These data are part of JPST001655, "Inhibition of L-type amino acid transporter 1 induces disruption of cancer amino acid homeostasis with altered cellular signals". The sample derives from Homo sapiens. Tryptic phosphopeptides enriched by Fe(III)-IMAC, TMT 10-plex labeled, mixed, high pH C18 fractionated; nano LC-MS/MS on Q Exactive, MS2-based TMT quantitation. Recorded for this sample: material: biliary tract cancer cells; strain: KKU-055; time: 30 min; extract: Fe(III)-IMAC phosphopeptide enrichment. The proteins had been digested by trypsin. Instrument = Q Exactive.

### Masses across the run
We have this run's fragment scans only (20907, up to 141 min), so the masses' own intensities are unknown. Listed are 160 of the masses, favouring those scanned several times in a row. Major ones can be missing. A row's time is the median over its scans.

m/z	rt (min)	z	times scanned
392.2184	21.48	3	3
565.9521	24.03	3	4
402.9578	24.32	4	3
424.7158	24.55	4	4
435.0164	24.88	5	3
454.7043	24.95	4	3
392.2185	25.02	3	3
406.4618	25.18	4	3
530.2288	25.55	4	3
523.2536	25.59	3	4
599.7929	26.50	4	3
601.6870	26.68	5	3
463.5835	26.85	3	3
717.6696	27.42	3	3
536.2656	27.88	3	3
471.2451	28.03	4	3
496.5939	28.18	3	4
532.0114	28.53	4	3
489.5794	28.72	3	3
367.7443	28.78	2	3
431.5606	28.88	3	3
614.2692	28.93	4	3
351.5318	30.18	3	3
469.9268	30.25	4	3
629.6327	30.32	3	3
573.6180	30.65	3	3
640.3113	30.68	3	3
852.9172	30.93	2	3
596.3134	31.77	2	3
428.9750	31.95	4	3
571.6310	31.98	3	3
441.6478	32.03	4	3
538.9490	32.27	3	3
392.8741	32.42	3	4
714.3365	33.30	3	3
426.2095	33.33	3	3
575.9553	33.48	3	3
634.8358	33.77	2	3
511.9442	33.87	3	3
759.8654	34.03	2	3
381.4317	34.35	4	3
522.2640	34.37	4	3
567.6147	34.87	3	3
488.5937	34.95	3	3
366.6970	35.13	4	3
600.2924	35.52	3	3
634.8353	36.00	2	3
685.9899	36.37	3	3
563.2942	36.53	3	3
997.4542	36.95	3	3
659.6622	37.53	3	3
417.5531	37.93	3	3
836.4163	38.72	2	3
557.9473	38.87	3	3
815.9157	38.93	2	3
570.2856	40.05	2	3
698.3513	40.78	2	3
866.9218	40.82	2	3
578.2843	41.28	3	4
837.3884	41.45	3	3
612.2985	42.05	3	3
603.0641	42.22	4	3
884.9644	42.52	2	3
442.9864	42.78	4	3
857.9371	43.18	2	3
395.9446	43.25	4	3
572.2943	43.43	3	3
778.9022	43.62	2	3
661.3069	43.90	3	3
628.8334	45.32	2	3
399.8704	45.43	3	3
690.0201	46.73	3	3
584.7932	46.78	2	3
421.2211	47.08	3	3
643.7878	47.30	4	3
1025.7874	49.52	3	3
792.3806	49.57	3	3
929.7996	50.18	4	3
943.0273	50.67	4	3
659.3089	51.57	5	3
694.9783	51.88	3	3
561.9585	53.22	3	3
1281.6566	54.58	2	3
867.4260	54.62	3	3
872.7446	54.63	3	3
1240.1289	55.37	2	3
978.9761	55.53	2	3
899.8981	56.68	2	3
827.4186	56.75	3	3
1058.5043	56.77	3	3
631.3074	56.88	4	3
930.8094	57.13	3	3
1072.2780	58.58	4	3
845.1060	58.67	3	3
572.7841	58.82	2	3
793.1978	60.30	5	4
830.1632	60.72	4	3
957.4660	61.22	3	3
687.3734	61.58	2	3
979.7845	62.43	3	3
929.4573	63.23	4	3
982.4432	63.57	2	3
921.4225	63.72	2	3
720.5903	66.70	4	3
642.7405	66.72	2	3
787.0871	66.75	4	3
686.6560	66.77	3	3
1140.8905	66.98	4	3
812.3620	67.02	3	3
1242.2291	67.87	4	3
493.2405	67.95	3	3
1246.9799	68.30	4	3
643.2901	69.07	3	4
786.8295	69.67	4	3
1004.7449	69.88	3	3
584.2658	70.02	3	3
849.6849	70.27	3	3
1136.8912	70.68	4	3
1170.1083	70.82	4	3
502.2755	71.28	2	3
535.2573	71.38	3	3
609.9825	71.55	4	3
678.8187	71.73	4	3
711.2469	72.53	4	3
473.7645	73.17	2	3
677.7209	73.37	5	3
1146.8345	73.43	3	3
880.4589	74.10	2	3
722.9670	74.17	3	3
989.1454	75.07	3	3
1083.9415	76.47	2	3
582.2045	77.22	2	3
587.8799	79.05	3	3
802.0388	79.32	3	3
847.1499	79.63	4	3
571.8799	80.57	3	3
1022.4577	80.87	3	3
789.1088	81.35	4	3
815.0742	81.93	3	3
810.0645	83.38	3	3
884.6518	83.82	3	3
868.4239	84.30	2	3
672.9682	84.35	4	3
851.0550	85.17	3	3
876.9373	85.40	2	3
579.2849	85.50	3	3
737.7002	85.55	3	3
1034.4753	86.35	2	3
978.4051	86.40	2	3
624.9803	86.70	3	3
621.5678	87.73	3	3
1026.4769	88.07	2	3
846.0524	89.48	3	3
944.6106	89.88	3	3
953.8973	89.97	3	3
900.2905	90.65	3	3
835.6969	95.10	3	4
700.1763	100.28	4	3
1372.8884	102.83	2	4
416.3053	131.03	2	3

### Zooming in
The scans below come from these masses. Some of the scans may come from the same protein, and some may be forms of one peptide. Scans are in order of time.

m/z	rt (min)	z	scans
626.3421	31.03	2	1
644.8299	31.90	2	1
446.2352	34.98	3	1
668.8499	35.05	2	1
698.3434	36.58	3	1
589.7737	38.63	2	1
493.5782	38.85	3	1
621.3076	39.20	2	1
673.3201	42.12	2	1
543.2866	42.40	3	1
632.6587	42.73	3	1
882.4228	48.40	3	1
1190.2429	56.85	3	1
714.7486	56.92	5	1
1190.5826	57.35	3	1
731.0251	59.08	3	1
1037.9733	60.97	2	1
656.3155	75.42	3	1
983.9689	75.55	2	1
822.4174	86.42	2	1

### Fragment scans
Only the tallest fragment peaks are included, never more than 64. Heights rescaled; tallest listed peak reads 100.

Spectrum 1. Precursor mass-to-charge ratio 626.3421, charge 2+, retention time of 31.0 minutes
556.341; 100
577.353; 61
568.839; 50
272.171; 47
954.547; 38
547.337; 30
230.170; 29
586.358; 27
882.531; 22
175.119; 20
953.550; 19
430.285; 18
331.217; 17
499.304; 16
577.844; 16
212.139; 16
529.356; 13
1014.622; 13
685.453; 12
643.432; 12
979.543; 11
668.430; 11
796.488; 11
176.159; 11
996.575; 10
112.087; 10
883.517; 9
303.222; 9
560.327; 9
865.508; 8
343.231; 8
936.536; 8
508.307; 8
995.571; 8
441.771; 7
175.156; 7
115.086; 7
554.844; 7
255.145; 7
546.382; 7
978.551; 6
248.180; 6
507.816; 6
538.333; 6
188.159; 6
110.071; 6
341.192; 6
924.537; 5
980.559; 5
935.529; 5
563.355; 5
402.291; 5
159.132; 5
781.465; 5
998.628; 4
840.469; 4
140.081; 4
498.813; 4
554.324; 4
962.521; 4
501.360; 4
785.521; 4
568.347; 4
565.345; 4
Rank 1: (tmt)-TVVRQS(ph)PR
Estimated confidence: 0.99
From: Histone-lysine N-methyltransferase 2A (KMT2A, Q03164)
Annotated peaks: y1 (175.119), y2 (272.171), b1 (331.217), b2 (430.285), b3 (529.356), b4 (685.453), b4^2+ (343.231), y2-NH3 (255.145), y3-H3PO4 (341.192), b4-NH3 (668.430), b5-NH3 (796.488), b6-H3PO4 (882.531), b6-H3PO4^2+ (441.771), a1 (303.222), a2 (402.291), a3 (501.360), prec-H3PO4^2+ (577.353), immonium R-NH3 (112.087), cleaved tag (230.170)

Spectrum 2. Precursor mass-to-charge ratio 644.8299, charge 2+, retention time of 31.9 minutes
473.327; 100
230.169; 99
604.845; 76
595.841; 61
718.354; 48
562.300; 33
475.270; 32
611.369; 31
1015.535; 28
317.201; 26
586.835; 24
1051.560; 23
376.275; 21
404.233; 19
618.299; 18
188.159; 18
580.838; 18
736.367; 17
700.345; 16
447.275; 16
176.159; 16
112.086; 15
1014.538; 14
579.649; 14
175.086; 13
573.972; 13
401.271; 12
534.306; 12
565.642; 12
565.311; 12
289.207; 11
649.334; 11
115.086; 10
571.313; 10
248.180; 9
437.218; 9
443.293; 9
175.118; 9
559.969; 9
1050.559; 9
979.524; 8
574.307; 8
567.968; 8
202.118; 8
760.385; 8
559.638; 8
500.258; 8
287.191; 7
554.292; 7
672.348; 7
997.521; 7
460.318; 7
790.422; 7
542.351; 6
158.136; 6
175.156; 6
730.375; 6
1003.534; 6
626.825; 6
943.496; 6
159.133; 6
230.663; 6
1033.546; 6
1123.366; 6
Rank 1: (tmt)-SSASSS(ph)PK(tmt)
Estimated confidence: 0.99
From: Transcription elongation factor A protein 3 (TCEA3, O75764)
Annotated peaks: y1 (376.275), y2 (473.327), b1 (317.201), b2 (404.233), b3 (475.270), b4 (562.300), b5 (649.334), y3-H3PO4 (542.351), b6-H3PO4 (718.354), a1 (289.207), a3 (447.275), a4 (534.306), prec-H3PO4^2+ (595.841), cleaved tag (230.169)

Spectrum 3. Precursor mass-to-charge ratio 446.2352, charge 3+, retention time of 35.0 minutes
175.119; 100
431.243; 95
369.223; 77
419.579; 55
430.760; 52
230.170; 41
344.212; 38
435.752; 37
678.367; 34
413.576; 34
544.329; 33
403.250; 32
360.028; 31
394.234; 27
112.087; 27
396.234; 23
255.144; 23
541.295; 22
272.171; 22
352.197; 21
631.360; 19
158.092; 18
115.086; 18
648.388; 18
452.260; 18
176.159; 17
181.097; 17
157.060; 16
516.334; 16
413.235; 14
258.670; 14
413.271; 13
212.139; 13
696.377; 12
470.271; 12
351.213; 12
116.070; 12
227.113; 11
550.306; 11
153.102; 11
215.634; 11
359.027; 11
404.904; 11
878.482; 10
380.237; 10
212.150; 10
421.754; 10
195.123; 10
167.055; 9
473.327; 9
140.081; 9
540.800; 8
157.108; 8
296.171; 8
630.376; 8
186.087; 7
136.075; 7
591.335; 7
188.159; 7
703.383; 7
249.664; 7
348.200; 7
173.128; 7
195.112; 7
Rank 1: (tmt)-NSISRT(ph)PPR
Estimated confidence: 0.98
From: Katanin p80 WD40 repeat-containing subunit B1 (KATNB1, Q9BVA0)
Annotated peaks: y1 (175.119), y2 (272.171), y3 (369.223), b1 (344.212), b2 (431.243), b3 (544.329), b4 (631.360), b5^2+ (394.234), y1-H2O (157.108), y1-NH3 (158.092), y2-NH3 (255.144), y3-H2O (351.213), y3-NH3 (352.197), y4-H3PO4 (452.260), y6-H3PO4^2+ (348.200), b2-H2O (413.235), b6-H3PO4^2+ (435.752), a2 (403.250), a3 (516.334), prec-H3PO4^3+ (413.576), int(PP) (195.112), immonium R-NH3 (112.087), cleaved tag (230.170)

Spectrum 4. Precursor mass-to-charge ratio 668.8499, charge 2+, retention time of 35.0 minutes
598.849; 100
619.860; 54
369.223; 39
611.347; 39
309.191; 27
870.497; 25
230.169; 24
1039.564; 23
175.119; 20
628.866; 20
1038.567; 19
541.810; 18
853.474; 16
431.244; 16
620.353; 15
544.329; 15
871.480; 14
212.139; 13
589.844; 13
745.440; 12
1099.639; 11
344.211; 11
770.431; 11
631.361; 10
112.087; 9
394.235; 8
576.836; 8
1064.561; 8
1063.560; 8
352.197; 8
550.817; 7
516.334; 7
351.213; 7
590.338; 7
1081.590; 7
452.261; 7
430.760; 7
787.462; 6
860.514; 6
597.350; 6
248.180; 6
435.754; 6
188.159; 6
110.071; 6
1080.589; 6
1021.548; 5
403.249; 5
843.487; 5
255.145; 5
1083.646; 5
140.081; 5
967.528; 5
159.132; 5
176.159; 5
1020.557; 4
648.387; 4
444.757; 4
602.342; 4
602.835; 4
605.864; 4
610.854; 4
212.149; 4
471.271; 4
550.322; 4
The same neutral mass as scan 3, in a different charge state and at about the same time. Recurring here: scan 3's b1, b2, b3, b4, b5^2+, y1 and y3.
Rank 1: (tmt)-NSISRT(ph)PPR
Estimated confidence: 0.99
From: Katanin p80 WD40 repeat-containing subunit B1 (KATNB1, Q9BVA0)
Annotated peaks: y1 (175.119), y3 (369.223), b1 (344.211), b2 (431.244), b3 (544.329), b4 (631.361), b5 (787.462), b5^2+ (394.235), y2-NH3 (255.145), y3-H2O (351.213), y3-NH3 (352.197), y4-H3PO4 (452.261), b5-NH3 (770.431), b6-H3PO4 (870.497), b6-H3PO4^2+ (435.754), a2 (403.249), a3 (516.334), prec-H3PO4^2+ (619.860), immonium R-NH3 (112.087), cleaved tag (230.169)

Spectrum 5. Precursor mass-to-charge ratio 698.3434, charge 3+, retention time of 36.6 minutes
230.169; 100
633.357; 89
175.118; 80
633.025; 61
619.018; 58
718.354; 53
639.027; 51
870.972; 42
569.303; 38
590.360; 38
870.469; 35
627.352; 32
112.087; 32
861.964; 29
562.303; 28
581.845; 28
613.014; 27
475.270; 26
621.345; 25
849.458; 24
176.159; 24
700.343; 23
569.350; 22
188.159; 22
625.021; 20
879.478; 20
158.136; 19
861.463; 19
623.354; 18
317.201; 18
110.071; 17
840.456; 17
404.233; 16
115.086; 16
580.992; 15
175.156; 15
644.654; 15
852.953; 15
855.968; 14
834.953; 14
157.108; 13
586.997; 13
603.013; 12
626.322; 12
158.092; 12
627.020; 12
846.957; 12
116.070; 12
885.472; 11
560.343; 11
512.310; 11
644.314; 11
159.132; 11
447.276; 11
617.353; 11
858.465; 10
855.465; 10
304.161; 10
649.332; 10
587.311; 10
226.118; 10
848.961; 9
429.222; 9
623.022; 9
Against scan 2, the neutral mass is about 804.36 Da heavier. Shared peaks include scan 2's b1, b2, b3, b4 and b5.
Rank 1: (tmt)-SSASSS(ph)PK(tmt)RPS(ph)VER
Estimated confidence: 0.98
From: Transcription elongation factor A protein 3 (TCEA3, O75764)
Annotated peaks: y1 (175.118), y2 (304.161), b1 (317.201), b2 (404.233), b3 (475.270), b4 (562.303), b5 (649.332), y1-H2O (157.108), y1-NH3 (158.092), y5-H3PO4 (569.303), y8-H3PO4^2+ (590.360), b6-H3PO4 (718.354), a3 (447.276), immonium R-NH3 (112.087), cleaved tag (230.169)

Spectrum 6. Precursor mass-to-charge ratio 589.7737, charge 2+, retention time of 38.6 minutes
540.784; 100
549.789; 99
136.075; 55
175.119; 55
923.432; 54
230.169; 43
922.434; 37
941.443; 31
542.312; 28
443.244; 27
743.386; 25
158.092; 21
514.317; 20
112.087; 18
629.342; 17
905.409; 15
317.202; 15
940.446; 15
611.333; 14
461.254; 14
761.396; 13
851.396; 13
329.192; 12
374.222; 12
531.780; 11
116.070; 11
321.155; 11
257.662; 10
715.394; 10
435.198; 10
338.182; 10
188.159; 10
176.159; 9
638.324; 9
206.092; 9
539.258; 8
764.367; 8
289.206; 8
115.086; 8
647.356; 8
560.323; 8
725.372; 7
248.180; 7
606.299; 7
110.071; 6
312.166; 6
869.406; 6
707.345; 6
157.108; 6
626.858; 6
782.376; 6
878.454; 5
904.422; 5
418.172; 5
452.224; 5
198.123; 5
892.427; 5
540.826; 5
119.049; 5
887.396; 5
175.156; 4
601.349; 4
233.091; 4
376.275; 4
Rank 1: (tmt)-SGS(ph)VSNYR
Estimated confidence: 0.60
Could also be: (tmt)-SGSVS(ph)NYR [0.35]
From: 5'-AMP-activated protein kinase catalytic subunit alpha-1 (PRKAA1, Q13131)
Annotated peaks under the best match: y1 (175.119), y2 (338.182), y3 (452.224), y4 (539.258), y5 (638.324), b1 (317.202), b2 (374.222), y1-H2O (157.108), y1-NH3 (158.092), y2-NH3 (321.155), y3-NH3 (435.198), y6-H3PO4 (707.345), y7-H3PO4 (764.367), b3-H3PO4 (443.244), b4-H3PO4 (542.312), b5-H3PO4 (629.342), b6-H3PO4 (743.386), a1 (289.206), prec-H3PO4^2+ (540.784), immonium R-NH3 (112.087), immonium Y (136.075), cleaved tag (230.169)

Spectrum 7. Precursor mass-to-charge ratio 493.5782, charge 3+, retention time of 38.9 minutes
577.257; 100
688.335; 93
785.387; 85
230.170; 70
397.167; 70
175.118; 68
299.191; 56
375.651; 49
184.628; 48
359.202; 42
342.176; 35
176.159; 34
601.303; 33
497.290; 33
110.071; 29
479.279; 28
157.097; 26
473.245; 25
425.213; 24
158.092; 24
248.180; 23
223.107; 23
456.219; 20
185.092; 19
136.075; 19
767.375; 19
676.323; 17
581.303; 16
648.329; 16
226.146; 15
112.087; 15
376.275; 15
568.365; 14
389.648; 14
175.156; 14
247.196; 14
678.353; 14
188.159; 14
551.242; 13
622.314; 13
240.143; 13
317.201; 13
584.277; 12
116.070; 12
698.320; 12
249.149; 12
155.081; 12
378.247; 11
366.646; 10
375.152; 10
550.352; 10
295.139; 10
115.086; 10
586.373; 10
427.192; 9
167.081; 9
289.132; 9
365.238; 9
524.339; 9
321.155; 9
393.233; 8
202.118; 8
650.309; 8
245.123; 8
Rank 1: (tmt)-S(ph)PTVPSQNPSR
Estimated confidence: 0.99
From: Histone-lysine N-methyltransferase 2A (KMT2A, Q03164)
Annotated peaks: y1 (175.118), y3 (359.202), y4 (473.245), y5 (601.303), y6 (688.335), y7 (785.387), b1 (397.167), y1-NH3 (158.092), y2-NH3 (245.123), y3-NH3 (342.176), y4-NH3 (456.219), y5-NH3 (584.277), y7-H2O (767.375), b3-H3PO4 (497.290), b3-H2O (577.257), b4-H2O (676.323), int(PS-CO) (157.097), int(PS-H2O) (167.081), int(PS) (185.092), int(PSQN) (427.192), immonium R-NH3 (112.087), cleaved tag (230.170)

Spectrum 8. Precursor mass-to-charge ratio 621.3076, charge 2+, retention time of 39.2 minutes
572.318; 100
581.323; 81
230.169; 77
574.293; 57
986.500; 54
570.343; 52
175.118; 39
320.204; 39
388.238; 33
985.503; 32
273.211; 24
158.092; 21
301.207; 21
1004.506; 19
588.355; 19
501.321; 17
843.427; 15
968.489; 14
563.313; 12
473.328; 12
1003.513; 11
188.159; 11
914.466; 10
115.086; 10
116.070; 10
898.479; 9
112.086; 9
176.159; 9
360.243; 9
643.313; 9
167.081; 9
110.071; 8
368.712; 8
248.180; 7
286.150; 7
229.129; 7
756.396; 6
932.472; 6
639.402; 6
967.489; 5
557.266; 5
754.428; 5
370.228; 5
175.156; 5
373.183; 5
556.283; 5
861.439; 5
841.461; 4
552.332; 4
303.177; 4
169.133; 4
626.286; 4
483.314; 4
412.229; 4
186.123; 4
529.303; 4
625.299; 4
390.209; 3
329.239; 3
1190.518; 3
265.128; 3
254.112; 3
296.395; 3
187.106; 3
Rank 1: (tmt)-ASIS(ph)PSSGAR
Estimated confidence: 0.99
From: Zinc finger protein 101 (ZNF101, Q8IZC7)
Annotated peaks: y1 (175.118), y3 (303.177), y4 (390.209), y6 (574.293), b1 (301.207), b2 (388.238), b3 (501.321), y1-NH3 (158.092), y2-NH3 (229.129), y3-NH3 (286.150), y4-NH3 (373.183), y6-H2O (556.283), y6-NH3 (557.266), y7-H3PO4 (643.313), y8-H3PO4 (756.396), y9-H3PO4 (843.427), b2-H2O (370.228), b3-H2O (483.314), b4-H3PO4 (570.343), b6-H3PO4 (754.428), b7-H3PO4 (841.461), b8-H3PO4 (898.479), a1 (273.211), a2 (360.243), a3 (473.328), prec-H3PO4^2+ (572.318), immonium R-NH3 (112.086), cleaved tag (230.169)

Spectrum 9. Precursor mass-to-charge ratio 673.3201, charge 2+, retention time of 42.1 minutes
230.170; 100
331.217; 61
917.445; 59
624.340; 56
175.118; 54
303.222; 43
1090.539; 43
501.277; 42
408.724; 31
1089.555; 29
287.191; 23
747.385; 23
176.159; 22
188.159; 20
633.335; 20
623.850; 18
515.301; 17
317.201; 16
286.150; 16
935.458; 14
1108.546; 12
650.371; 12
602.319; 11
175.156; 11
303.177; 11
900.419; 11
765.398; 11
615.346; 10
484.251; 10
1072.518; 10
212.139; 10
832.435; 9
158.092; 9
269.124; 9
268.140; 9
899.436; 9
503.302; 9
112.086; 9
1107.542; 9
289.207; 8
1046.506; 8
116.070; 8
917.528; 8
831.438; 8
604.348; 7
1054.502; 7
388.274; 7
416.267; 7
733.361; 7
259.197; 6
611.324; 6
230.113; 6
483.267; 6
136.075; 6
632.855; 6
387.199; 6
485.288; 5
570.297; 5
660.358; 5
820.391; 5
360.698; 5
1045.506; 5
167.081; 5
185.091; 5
Rank 1: (tmt)-TPSYS(ph)PTQR
Estimated confidence: 0.99
From: Histone-lysine N-methyltransferase 2A (KMT2A, Q03164)
Annotated peaks: y1 (175.118), y2 (303.177), y4 (501.277), b1 (331.217), b3 (515.301), y1-NH3 (158.092), y2-NH3 (286.150), y3-NH3 (387.199), y4-H2O (483.267), y4-NH3 (484.251), y5-H3PO4 (570.297), y6-H3PO4 (733.361), y7-H3PO4 (820.391), y8-H3PO4 (917.445), b4-H2O (660.358), b5-H3PO4 (747.385), a1 (303.222), int(PS-H2O) (167.081), int(PS) (185.091), int(TQ) (230.113), immonium R-NH3 (112.086), immonium Y (136.075), cleaved tag (230.170)

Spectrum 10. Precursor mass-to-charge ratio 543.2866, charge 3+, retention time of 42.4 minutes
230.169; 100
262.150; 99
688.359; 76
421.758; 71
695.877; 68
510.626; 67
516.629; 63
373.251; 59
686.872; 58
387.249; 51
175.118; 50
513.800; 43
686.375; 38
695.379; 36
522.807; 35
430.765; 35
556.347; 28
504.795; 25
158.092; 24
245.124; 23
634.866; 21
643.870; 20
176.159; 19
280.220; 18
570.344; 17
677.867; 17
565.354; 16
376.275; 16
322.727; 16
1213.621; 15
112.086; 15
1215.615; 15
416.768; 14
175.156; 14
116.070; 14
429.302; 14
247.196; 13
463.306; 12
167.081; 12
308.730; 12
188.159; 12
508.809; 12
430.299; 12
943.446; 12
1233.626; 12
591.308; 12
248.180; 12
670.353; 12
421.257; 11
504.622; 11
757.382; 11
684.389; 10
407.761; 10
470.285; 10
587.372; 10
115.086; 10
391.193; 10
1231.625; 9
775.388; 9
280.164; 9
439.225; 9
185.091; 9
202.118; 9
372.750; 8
Rank 1: (tmt)-K(tmt)GES(ph)PSLESR
Estimated confidence: 0.99
From: Polyhomeotic-like protein 3 (PHC3, Q8NDX5)
Annotated peaks: y1 (175.118), y2 (262.150), y3 (391.193), y5 (591.308), y6 (688.359), b2^2+ (322.727), b3^2+ (387.249), y1-NH3 (158.092), y2-NH3 (245.124), y6-H2O (670.353), y7-H3PO4 (757.382), y9-H3PO4 (943.446), b4-H3PO4^2+ (421.758), b5-H3PO4^2+ (470.285), b6-H3PO4^2+ (513.800), b7-H3PO4^2+ (570.344), b8-H3PO4^2+ (634.866), prec-H3PO4^3+ (510.626), immonium R-NH3 (112.086), cleaved tag (230.169)

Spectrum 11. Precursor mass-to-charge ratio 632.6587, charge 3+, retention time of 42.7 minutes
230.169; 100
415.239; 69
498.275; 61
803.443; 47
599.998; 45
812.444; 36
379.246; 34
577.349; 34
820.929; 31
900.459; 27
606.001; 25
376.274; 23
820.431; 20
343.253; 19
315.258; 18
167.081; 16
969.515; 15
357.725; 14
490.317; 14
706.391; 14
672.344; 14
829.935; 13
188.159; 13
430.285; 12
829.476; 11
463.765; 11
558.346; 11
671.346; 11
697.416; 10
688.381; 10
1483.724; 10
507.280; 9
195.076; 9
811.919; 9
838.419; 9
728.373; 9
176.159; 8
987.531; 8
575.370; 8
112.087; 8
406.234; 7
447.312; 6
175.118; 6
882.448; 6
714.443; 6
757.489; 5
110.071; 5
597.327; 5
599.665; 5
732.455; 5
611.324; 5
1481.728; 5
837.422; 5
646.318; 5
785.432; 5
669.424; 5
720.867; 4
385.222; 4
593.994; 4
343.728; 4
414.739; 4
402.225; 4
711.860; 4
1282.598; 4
Rank 1: (tmt)-ISQRDPS(ph)PESNK(tmt)
Estimated confidence: 0.99
From: Polyhomeotic-like protein 3 (PHC3, Q8NDX5)
Annotated peaks: y1 (376.274), y2 (490.317), y3 (577.349), y4 (706.391), y5 (803.443), y5^2+ (402.225), b1 (343.253), b2 (430.285), b3 (558.346), b4 (714.443), b4^2+ (357.725), b5 (829.476), b5^2+ (415.239), b6^2+ (463.765), y4-H2O (688.381), y5-H2O (785.432), y7-H3PO4 (969.515), y11-H3PO4^2+ (728.373), b4-NH3 (697.416), b5-NH3 (812.444), b5-H2O^2+ (406.234), b7-H3PO4^2+ (498.275), b9-H3PO4^2+ (611.324), b11-H3PO4^2+ (711.860), a1 (315.258), prec-H3PO4^3+ (599.998), immonium R-NH3 (112.087), cleaved tag (230.169)

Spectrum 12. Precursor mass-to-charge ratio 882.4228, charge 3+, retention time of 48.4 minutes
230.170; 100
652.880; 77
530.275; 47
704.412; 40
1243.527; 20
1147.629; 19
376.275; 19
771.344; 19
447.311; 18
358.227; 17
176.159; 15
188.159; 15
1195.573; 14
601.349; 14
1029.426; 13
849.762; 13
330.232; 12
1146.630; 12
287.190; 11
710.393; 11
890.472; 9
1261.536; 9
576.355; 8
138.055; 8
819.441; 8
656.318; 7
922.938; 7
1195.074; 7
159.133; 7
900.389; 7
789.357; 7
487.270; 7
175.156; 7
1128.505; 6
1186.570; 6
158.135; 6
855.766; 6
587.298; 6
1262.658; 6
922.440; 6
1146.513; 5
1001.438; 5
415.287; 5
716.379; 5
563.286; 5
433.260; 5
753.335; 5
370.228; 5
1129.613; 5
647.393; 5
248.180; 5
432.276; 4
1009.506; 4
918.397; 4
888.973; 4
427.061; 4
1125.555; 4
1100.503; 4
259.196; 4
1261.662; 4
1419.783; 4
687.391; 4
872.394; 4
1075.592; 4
Rank 1: (tmt)-GAGDGS(ph)DEEVDGK(tmt)ADGAEAK(tmt)
Estimated confidence: 0.99
From: Myosin-9 (MYH9, P35579)
Annotated peaks: y1 (376.275), y2 (447.311), y3 (576.355), y4 (647.393), y5 (704.412), y6 (819.441), y7 (890.472), y9^2+ (652.880), y10 (1419.783), y10^2+ (710.393), y13^2+ (888.973), b1 (287.190), b2 (358.227), b4 (530.275), b5 (587.298), y5-NH3 (687.391), y16-H3PO4^2+ (1009.506), b6-H3PO4 (656.318), b7-H3PO4 (771.344), b8-H3PO4 (900.389), b9-H3PO4 (1029.426), b10-H3PO4 (1128.505), b11-H3PO4 (1243.527), b15-H3PO4^2+ (922.440), a1 (259.196), a2 (330.232), prec-H3PO4^3+ (849.762), int(GK(tmt)) (415.287), int(DGK(tmt)A) (601.349), cleaved tag (230.170), b15-H3PO4^2+ M+1 (922.938)

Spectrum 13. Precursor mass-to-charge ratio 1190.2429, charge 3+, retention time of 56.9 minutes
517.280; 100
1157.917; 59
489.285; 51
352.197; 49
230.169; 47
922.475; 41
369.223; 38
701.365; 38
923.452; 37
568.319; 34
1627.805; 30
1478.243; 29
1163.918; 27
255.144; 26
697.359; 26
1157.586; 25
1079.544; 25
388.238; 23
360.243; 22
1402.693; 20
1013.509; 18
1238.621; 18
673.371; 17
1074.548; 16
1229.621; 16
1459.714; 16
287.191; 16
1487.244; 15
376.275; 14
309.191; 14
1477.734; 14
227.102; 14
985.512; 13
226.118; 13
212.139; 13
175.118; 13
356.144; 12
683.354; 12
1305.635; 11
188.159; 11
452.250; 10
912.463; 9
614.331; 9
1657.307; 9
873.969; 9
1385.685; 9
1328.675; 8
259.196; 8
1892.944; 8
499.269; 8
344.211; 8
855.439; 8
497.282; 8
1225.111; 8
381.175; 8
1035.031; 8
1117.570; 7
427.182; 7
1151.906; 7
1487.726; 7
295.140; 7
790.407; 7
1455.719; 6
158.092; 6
Rank 1: (tmt)-GTEPSPGGTPQPSRPVS(ph)PAGPPEGVPEEAQPPR
Estimated confidence: 0.90
Could also be: (tmt)-GTEPSPGGTPQPS(ph)RPVSPAGPPEGVPEEAQPPR [0.05]
From: B-cell CLL/lymphoma 7 protein family member C (BCL7C, Q8WUZ0)
Annotated peaks under the best match: y1 (175.118), y3 (369.223), y4 (497.282), y5 (568.319), y6 (697.359), y8 (923.452), y10 (1079.544), y12 (1305.635), y13 (1402.693), y14 (1459.714), y16 (1627.805), b1 (287.191), b2 (388.238), b3 (517.280), b4 (614.331), b5 (701.365), b7 (855.439), b8 (912.463), b9 (1013.509), b11 (1238.621), y1-NH3 (158.092), y2-NH3 (255.144), y3-NH3 (352.197), y19-H3PO4 (1892.944), y24-H3PO4^2+ (1229.621), y30-H3PO4^2+ (1477.734), b3-H2O (499.269), b5-H2O (683.354), b17-H3PO4^2+ (922.475), b20-H3PO4^2+ (1035.031), b24-H3PO4^2+ (1225.111), b29-H3PO4^2+ (1487.726), a1 (259.196), a2 (360.243), a3 (489.285), a5 (673.371), a9 (985.512), prec-H3PO4^3+ (1157.586), int(PQ) (226.118), int(EP) (227.102), int(PEE) (356.144), int(GPPE) (381.175), int(PEEA) (427.182), cleaved tag (230.169), prec-H3PO4^3+ M+1 (1157.917), y30-H3PO4^2+ M+1 (1478.243)

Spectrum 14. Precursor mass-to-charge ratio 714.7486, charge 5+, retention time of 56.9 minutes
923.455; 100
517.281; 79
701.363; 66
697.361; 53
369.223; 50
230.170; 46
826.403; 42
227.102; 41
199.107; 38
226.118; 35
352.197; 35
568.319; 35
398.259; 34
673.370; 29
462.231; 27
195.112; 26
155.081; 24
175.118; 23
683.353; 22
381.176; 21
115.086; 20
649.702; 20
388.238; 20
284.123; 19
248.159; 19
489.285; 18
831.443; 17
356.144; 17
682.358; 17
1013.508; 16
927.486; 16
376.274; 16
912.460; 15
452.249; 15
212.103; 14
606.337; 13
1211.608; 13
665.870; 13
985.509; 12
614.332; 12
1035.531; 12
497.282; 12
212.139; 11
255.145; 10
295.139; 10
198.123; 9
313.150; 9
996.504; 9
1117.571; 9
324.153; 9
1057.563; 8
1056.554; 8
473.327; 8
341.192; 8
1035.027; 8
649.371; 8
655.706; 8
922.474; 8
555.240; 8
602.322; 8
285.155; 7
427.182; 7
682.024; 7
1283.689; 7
Rank 1: (tmt)-GTEPSPGGTPQPSRPVS(ph)PAGPPEGVPEEAQPPR as its M+1 isotope
Estimated confidence: 0.60
Could also be: (tmt)-GTEPSPGGTPQPS(ph)RPVSPAGPPEGVPEEAQPPR as its M+1 isotope [0.25]; another sequence or form [0.15]
From: B-cell CLL/lymphoma 7 protein family member C (BCL7C, Q8WUZ0)
Annotated peaks under the best match: y1 (175.118), y3 (369.223), y4 (497.282), y5 (568.319), y6 (697.361), y7 (826.403), y8 (923.455), y8^2+ (462.231), b2 (388.238), b3 (517.281), b4 (614.332), b5 (701.363), b8 (912.460), b9 (1013.508), y2-NH3 (255.145), y3-NH3 (352.197), b5-H2O (683.353), b17-H3PO4^2+ (922.474), b20-H3PO4^2+ (1035.027), a3 (489.285), a5 (673.370), a9 (985.509), int(PG) (155.081), int(PP) (195.112), int(PQ-CO) (198.123), int(TP) (199.107), int(PGG) (212.103), int(PQ) (226.118), int(EP) (227.102), int(PEG) (284.123), int(QPS-H2O) (295.139), int(QPS) (313.150), int(PPE) (324.153), int(PSR) (341.192), int(PEE) (356.144), int(GPPE) (381.176), int(PEEA) (427.182), int(PEEAQ) (555.240), cleaved tag (230.170), b20-H3PO4^2+ M+1 (1035.531)

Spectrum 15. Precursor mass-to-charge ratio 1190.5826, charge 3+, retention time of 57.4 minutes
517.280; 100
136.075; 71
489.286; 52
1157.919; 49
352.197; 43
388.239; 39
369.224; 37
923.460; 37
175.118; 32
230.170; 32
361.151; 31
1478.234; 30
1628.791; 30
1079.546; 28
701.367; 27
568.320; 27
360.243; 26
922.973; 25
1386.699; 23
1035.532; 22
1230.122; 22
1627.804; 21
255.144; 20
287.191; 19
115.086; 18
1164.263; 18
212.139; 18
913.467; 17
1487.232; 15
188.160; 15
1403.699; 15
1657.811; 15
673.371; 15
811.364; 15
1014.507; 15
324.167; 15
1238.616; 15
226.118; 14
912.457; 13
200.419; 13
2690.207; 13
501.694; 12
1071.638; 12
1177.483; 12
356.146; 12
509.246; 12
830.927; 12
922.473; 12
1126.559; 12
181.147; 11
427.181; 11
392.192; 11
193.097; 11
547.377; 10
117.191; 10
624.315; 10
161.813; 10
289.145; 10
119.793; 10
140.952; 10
Rank 1: (tmt)-GTEPSPGGTPQPSRPVS(ph)PAGPPEGVPEEAQPPR as its M+1 isotope
Estimated confidence: 0.50
Could also be: (tmt)-GTEPSPGGT(ph)PQPSRPVSPAGPPEGVPEEAQPPR as its M+1 isotope [0.20]; (tmt)-GTEPSPGGTPQPS(ph)RPVSPAGPPEGVPEEAQPPR as its M+1 isotope [0.15]
From: B-cell CLL/lymphoma 7 protein family member C (BCL7C, Q8WUZ0)
Annotated peaks under the best match: y1 (175.118), y3 (369.224), y5 (568.320), y8 (923.460), y10 (1079.546), y16 (1627.804), b1 (287.191), b2 (388.239), b3 (517.280), b5 (701.367), b8 (912.457), b11 (1238.616), y2-NH3 (255.144), y3-NH3 (352.197), b17-H3PO4^2+ (922.473), a2 (360.243), a3 (489.286), a5 (673.371), int(PQ) (226.118), int(PEE) (356.146), int(PEEA) (427.181), cleaved tag (230.170), b8 M+1 (913.467), b17-H3PO4^2+ M+1 (922.973)

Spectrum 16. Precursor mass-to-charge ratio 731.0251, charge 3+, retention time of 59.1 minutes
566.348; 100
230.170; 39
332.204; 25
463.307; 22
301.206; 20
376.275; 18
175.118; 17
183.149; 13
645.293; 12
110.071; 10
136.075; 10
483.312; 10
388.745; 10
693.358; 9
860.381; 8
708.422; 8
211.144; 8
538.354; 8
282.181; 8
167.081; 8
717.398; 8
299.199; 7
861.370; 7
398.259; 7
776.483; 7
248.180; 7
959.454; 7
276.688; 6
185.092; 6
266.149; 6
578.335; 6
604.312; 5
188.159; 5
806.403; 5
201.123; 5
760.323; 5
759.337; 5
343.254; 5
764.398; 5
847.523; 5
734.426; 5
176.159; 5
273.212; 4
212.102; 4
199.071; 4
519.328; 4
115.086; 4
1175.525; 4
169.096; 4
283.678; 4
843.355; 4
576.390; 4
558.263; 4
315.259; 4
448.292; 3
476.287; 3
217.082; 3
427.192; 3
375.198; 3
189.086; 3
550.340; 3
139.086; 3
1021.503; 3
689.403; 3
Rank 1: (tmt)-APPAPLAASEVTNSNS(ph)AER
Estimated confidence: 0.80
Could also be: (tmt)-APPAPLAASEVTNS(ph)NSAER [0.15]
From: Inner nuclear membrane protein Man1 (LEMD3, Q9Y2U8)
Annotated peaks under the best match: y1 (175.118), y3 (375.198), b1 (301.206), b2 (398.259), b4 (566.348), b6 (776.483), b7 (847.523), y5-H3PO4 (558.263), y6-H3PO4 (645.293), y7-H3PO4 (759.337), y8-H3PO4 (860.381), y9-H3PO4 (959.454), y11-H3PO4 (1175.525), a1 (273.212), a4 (538.354), int(PPA) (266.149), int(APL) (282.181), int(PPAPL) (476.287), cleaved tag (230.170)

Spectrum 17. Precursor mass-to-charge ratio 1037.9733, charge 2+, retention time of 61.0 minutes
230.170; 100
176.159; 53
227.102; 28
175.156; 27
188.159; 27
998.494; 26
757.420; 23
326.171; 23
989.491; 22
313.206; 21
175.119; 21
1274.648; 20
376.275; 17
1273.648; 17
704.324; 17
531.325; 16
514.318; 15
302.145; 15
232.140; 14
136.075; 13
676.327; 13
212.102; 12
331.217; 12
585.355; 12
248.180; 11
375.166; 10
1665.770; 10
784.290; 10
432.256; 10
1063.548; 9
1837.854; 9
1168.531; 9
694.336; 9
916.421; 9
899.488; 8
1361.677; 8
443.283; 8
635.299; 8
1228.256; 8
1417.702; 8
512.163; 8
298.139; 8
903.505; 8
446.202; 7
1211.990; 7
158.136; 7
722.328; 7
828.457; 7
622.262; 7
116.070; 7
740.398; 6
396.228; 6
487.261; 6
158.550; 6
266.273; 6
Rank 1: (tmt)-TSC(cam)GS(ph)PNYAAPEVISGR
Estimated confidence: 0.70
Could also be: (tmt)-TS(ph)C(cam)GSPNYAAPEVISGR [0.20]; (tmt)-T(ph)SC(cam)GSPNYAAPEVISGR [0.05]
From: 5'-AMP-activated protein kinase catalytic subunit alpha-1 (PRKAA1, Q13131) (or a close relative)
Annotated peaks under the best match: y1 (175.119), y2 (232.140), y4 (432.256), y5 (531.325), y7 (757.420), y8 (828.457), y9 (899.488), y12 (1273.648), b1 (331.217), b4 (635.299), y3-NH3 (302.145), y7-NH3 (740.398), b5-H3PO4 (704.324), b5-H2O (784.290), int(APE) (298.139), int(PEV) (326.171), int(PNY) (375.166), int(PNYA) (446.202), immonium Y (136.075), cleaved tag (230.170), y12 M+1 (1274.648)

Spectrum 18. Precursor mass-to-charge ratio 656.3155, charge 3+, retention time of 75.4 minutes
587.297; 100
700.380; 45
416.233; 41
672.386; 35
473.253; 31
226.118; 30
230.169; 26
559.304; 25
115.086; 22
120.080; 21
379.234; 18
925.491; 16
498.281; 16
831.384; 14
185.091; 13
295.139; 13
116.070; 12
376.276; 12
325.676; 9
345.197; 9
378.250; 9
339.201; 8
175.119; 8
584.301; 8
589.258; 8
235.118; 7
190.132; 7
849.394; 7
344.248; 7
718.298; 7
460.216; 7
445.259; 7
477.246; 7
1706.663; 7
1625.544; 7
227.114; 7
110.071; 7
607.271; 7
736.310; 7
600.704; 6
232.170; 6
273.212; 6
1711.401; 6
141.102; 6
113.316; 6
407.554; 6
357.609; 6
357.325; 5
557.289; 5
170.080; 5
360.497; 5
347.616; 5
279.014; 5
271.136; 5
Rank 1: (tmt)-DQNLPQILEES(ph)RSE
Estimated confidence: 0.55
Could also be: (tmt)-DQNLPQILEESRS(ph)E [0.40]
From: Contactin-associated protein 1 (CNTNAP1, P78357)
Annotated peaks under the best match: b1 (345.197), b2 (473.253), b3 (587.297), b4 (700.380), b6 (925.491), y4-H3PO4 (460.216), y5-H3PO4 (589.258), y6-H3PO4 (718.298), y7-H3PO4 (831.384), a2 (445.259), a3 (559.304), a4 (672.386), int(LPQ) (339.201), cleaved tag (230.169)

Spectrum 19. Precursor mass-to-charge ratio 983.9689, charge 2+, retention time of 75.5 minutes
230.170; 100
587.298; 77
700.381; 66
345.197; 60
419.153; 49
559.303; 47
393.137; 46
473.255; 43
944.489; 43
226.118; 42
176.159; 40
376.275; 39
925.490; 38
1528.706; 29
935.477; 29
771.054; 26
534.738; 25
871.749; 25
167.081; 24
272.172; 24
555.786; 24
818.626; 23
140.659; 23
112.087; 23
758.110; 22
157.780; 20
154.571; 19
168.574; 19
Rank 1: (tmt)-DQNLPQILEES(ph)RSE
Estimated confidence: 0.50
Could also be: (tmt)-DQNLPQILEESRS(ph)E [0.40]
From: Contactin-associated protein 1 (CNTNAP1, P78357)
Annotated peaks under the best match: b1 (345.197), b2 (473.255), b3 (587.298), b4 (700.381), b6 (925.490), a3 (559.303), immonium R-NH3 (112.087), cleaved tag (230.170)

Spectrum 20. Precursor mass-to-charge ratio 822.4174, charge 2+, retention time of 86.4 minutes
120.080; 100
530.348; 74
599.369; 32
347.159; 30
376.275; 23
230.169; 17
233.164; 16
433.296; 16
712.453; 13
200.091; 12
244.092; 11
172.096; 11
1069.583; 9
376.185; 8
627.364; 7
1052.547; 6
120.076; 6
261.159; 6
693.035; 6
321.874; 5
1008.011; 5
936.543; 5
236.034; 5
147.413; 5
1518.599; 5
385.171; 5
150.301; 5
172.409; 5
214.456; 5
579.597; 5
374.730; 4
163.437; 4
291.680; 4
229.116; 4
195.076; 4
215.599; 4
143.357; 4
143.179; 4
Rank 1: (ac)-LS(ph)EVLLVS(ph)APGK(tmt)
Estimated confidence: 0.90
From: Mevalonate kinase (MVK, Q03426)
Annotated peaks: y1 (376.275), y2 (433.296), y3 (530.348), cleaved tag (230.169)

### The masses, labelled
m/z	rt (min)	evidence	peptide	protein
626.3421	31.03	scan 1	(tmt)-TVVRQS(ph)PR	KMT2A
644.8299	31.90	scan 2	(tmt)-SSASSS(ph)PK(tmt)	TCEA3
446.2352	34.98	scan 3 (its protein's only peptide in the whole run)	(tmt)-NSISRT(ph)PPR	KATNB1 (rests on one peptide)
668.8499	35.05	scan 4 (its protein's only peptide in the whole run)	(tmt)-NSISRT(ph)PPR	KATNB1 (rests on one peptide)
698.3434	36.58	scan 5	(tmt)-SSASSS(ph)PK(tmt)RPS(ph)VER	TCEA3
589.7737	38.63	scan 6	(tmt)-SGS(ph)VSNYR (site uncertain)	PRKAA1
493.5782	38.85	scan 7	(tmt)-S(ph)PTVPSQNPSR	KMT2A
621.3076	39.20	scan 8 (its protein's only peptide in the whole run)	(tmt)-ASIS(ph)PSSGAR	ZNF101 (rests on one peptide)
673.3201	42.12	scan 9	(tmt)-TPSYS(ph)PTQR	KMT2A
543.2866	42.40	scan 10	(tmt)-K(tmt)GES(ph)PSLESR	PHC3
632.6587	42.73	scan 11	(tmt)-ISQRDPS(ph)PESNK(tmt)	PHC3
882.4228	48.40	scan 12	(tmt)-GAGDGS(ph)DEEVDGK(tmt)ADGAEAK(tmt)	MYH9
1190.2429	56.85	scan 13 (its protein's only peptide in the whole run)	(tmt)-GTEPSPGGTPQPSRPVS(ph)PAGPPEGVPEEAQPPR (site uncertain)	BCL7C (rests on one peptide)
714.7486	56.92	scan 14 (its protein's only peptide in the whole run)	(tmt)-GTEPSPGGTPQPSRPVS(ph)PAGPPEGVPEEAQPPR as its M+1 isotope (site uncertain)	BCL7C (rests on one peptide)
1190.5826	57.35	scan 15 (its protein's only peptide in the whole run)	(tmt)-GTEPSPGGTPQPSRPVS(ph)PAGPPEGVPEEAQPPR as its M+1 isotope (site uncertain)	BCL7C (rests on one peptide)
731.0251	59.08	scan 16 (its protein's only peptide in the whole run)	(tmt)-APPAPLAASEVTNSNS(ph)AER (site uncertain)	LEMD3 (rests on one peptide)
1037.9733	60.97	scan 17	(tmt)-TSC(cam)GS(ph)PNYAAPEVISGR (site uncertain)	PRKAA1 (or a close relative)
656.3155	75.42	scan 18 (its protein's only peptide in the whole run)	(tmt)-DQNLPQILEES(ph)RSE (site uncertain)	CNTNAP1 (rests on one peptide)
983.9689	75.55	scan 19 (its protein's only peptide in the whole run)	(tmt)-DQNLPQILEES(ph)RSE (site uncertain)	CNTNAP1 (rests on one peptide)
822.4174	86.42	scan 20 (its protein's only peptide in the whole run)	(ac)-LS(ph)EVLLVS(ph)APGK(tmt)	MVK (rests on one peptide)

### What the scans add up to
- Scans 1, 7 and 9: 3 peptides of Histone-lysine N-methyltransferase 2A (KMT2A, Q03164). These scans cover residues 346-353, 2147-2155 and 2938-2948 of its 3969 residues.
- Scans 2 and 5: 2 peptides of Transcription elongation factor A protein 3 (TCEA3, O75764). These scans cover residues 135-148 of its 348 residues.
- Scans 6 and 17: 2 peptides of 5'-AMP-activated protein kinase catalytic subunit alpha-1 (PRKAA1, Q13131). These scans cover residues 183-199 and 494-501 of its 559 residues. 1 of the peptides could also come from a close relative.
- Scans 10 and 11: 2 peptides of Polyhomeotic-like protein 3 (PHC3, Q8NDX5). These scans cover residues 257-278 of its 983 residues.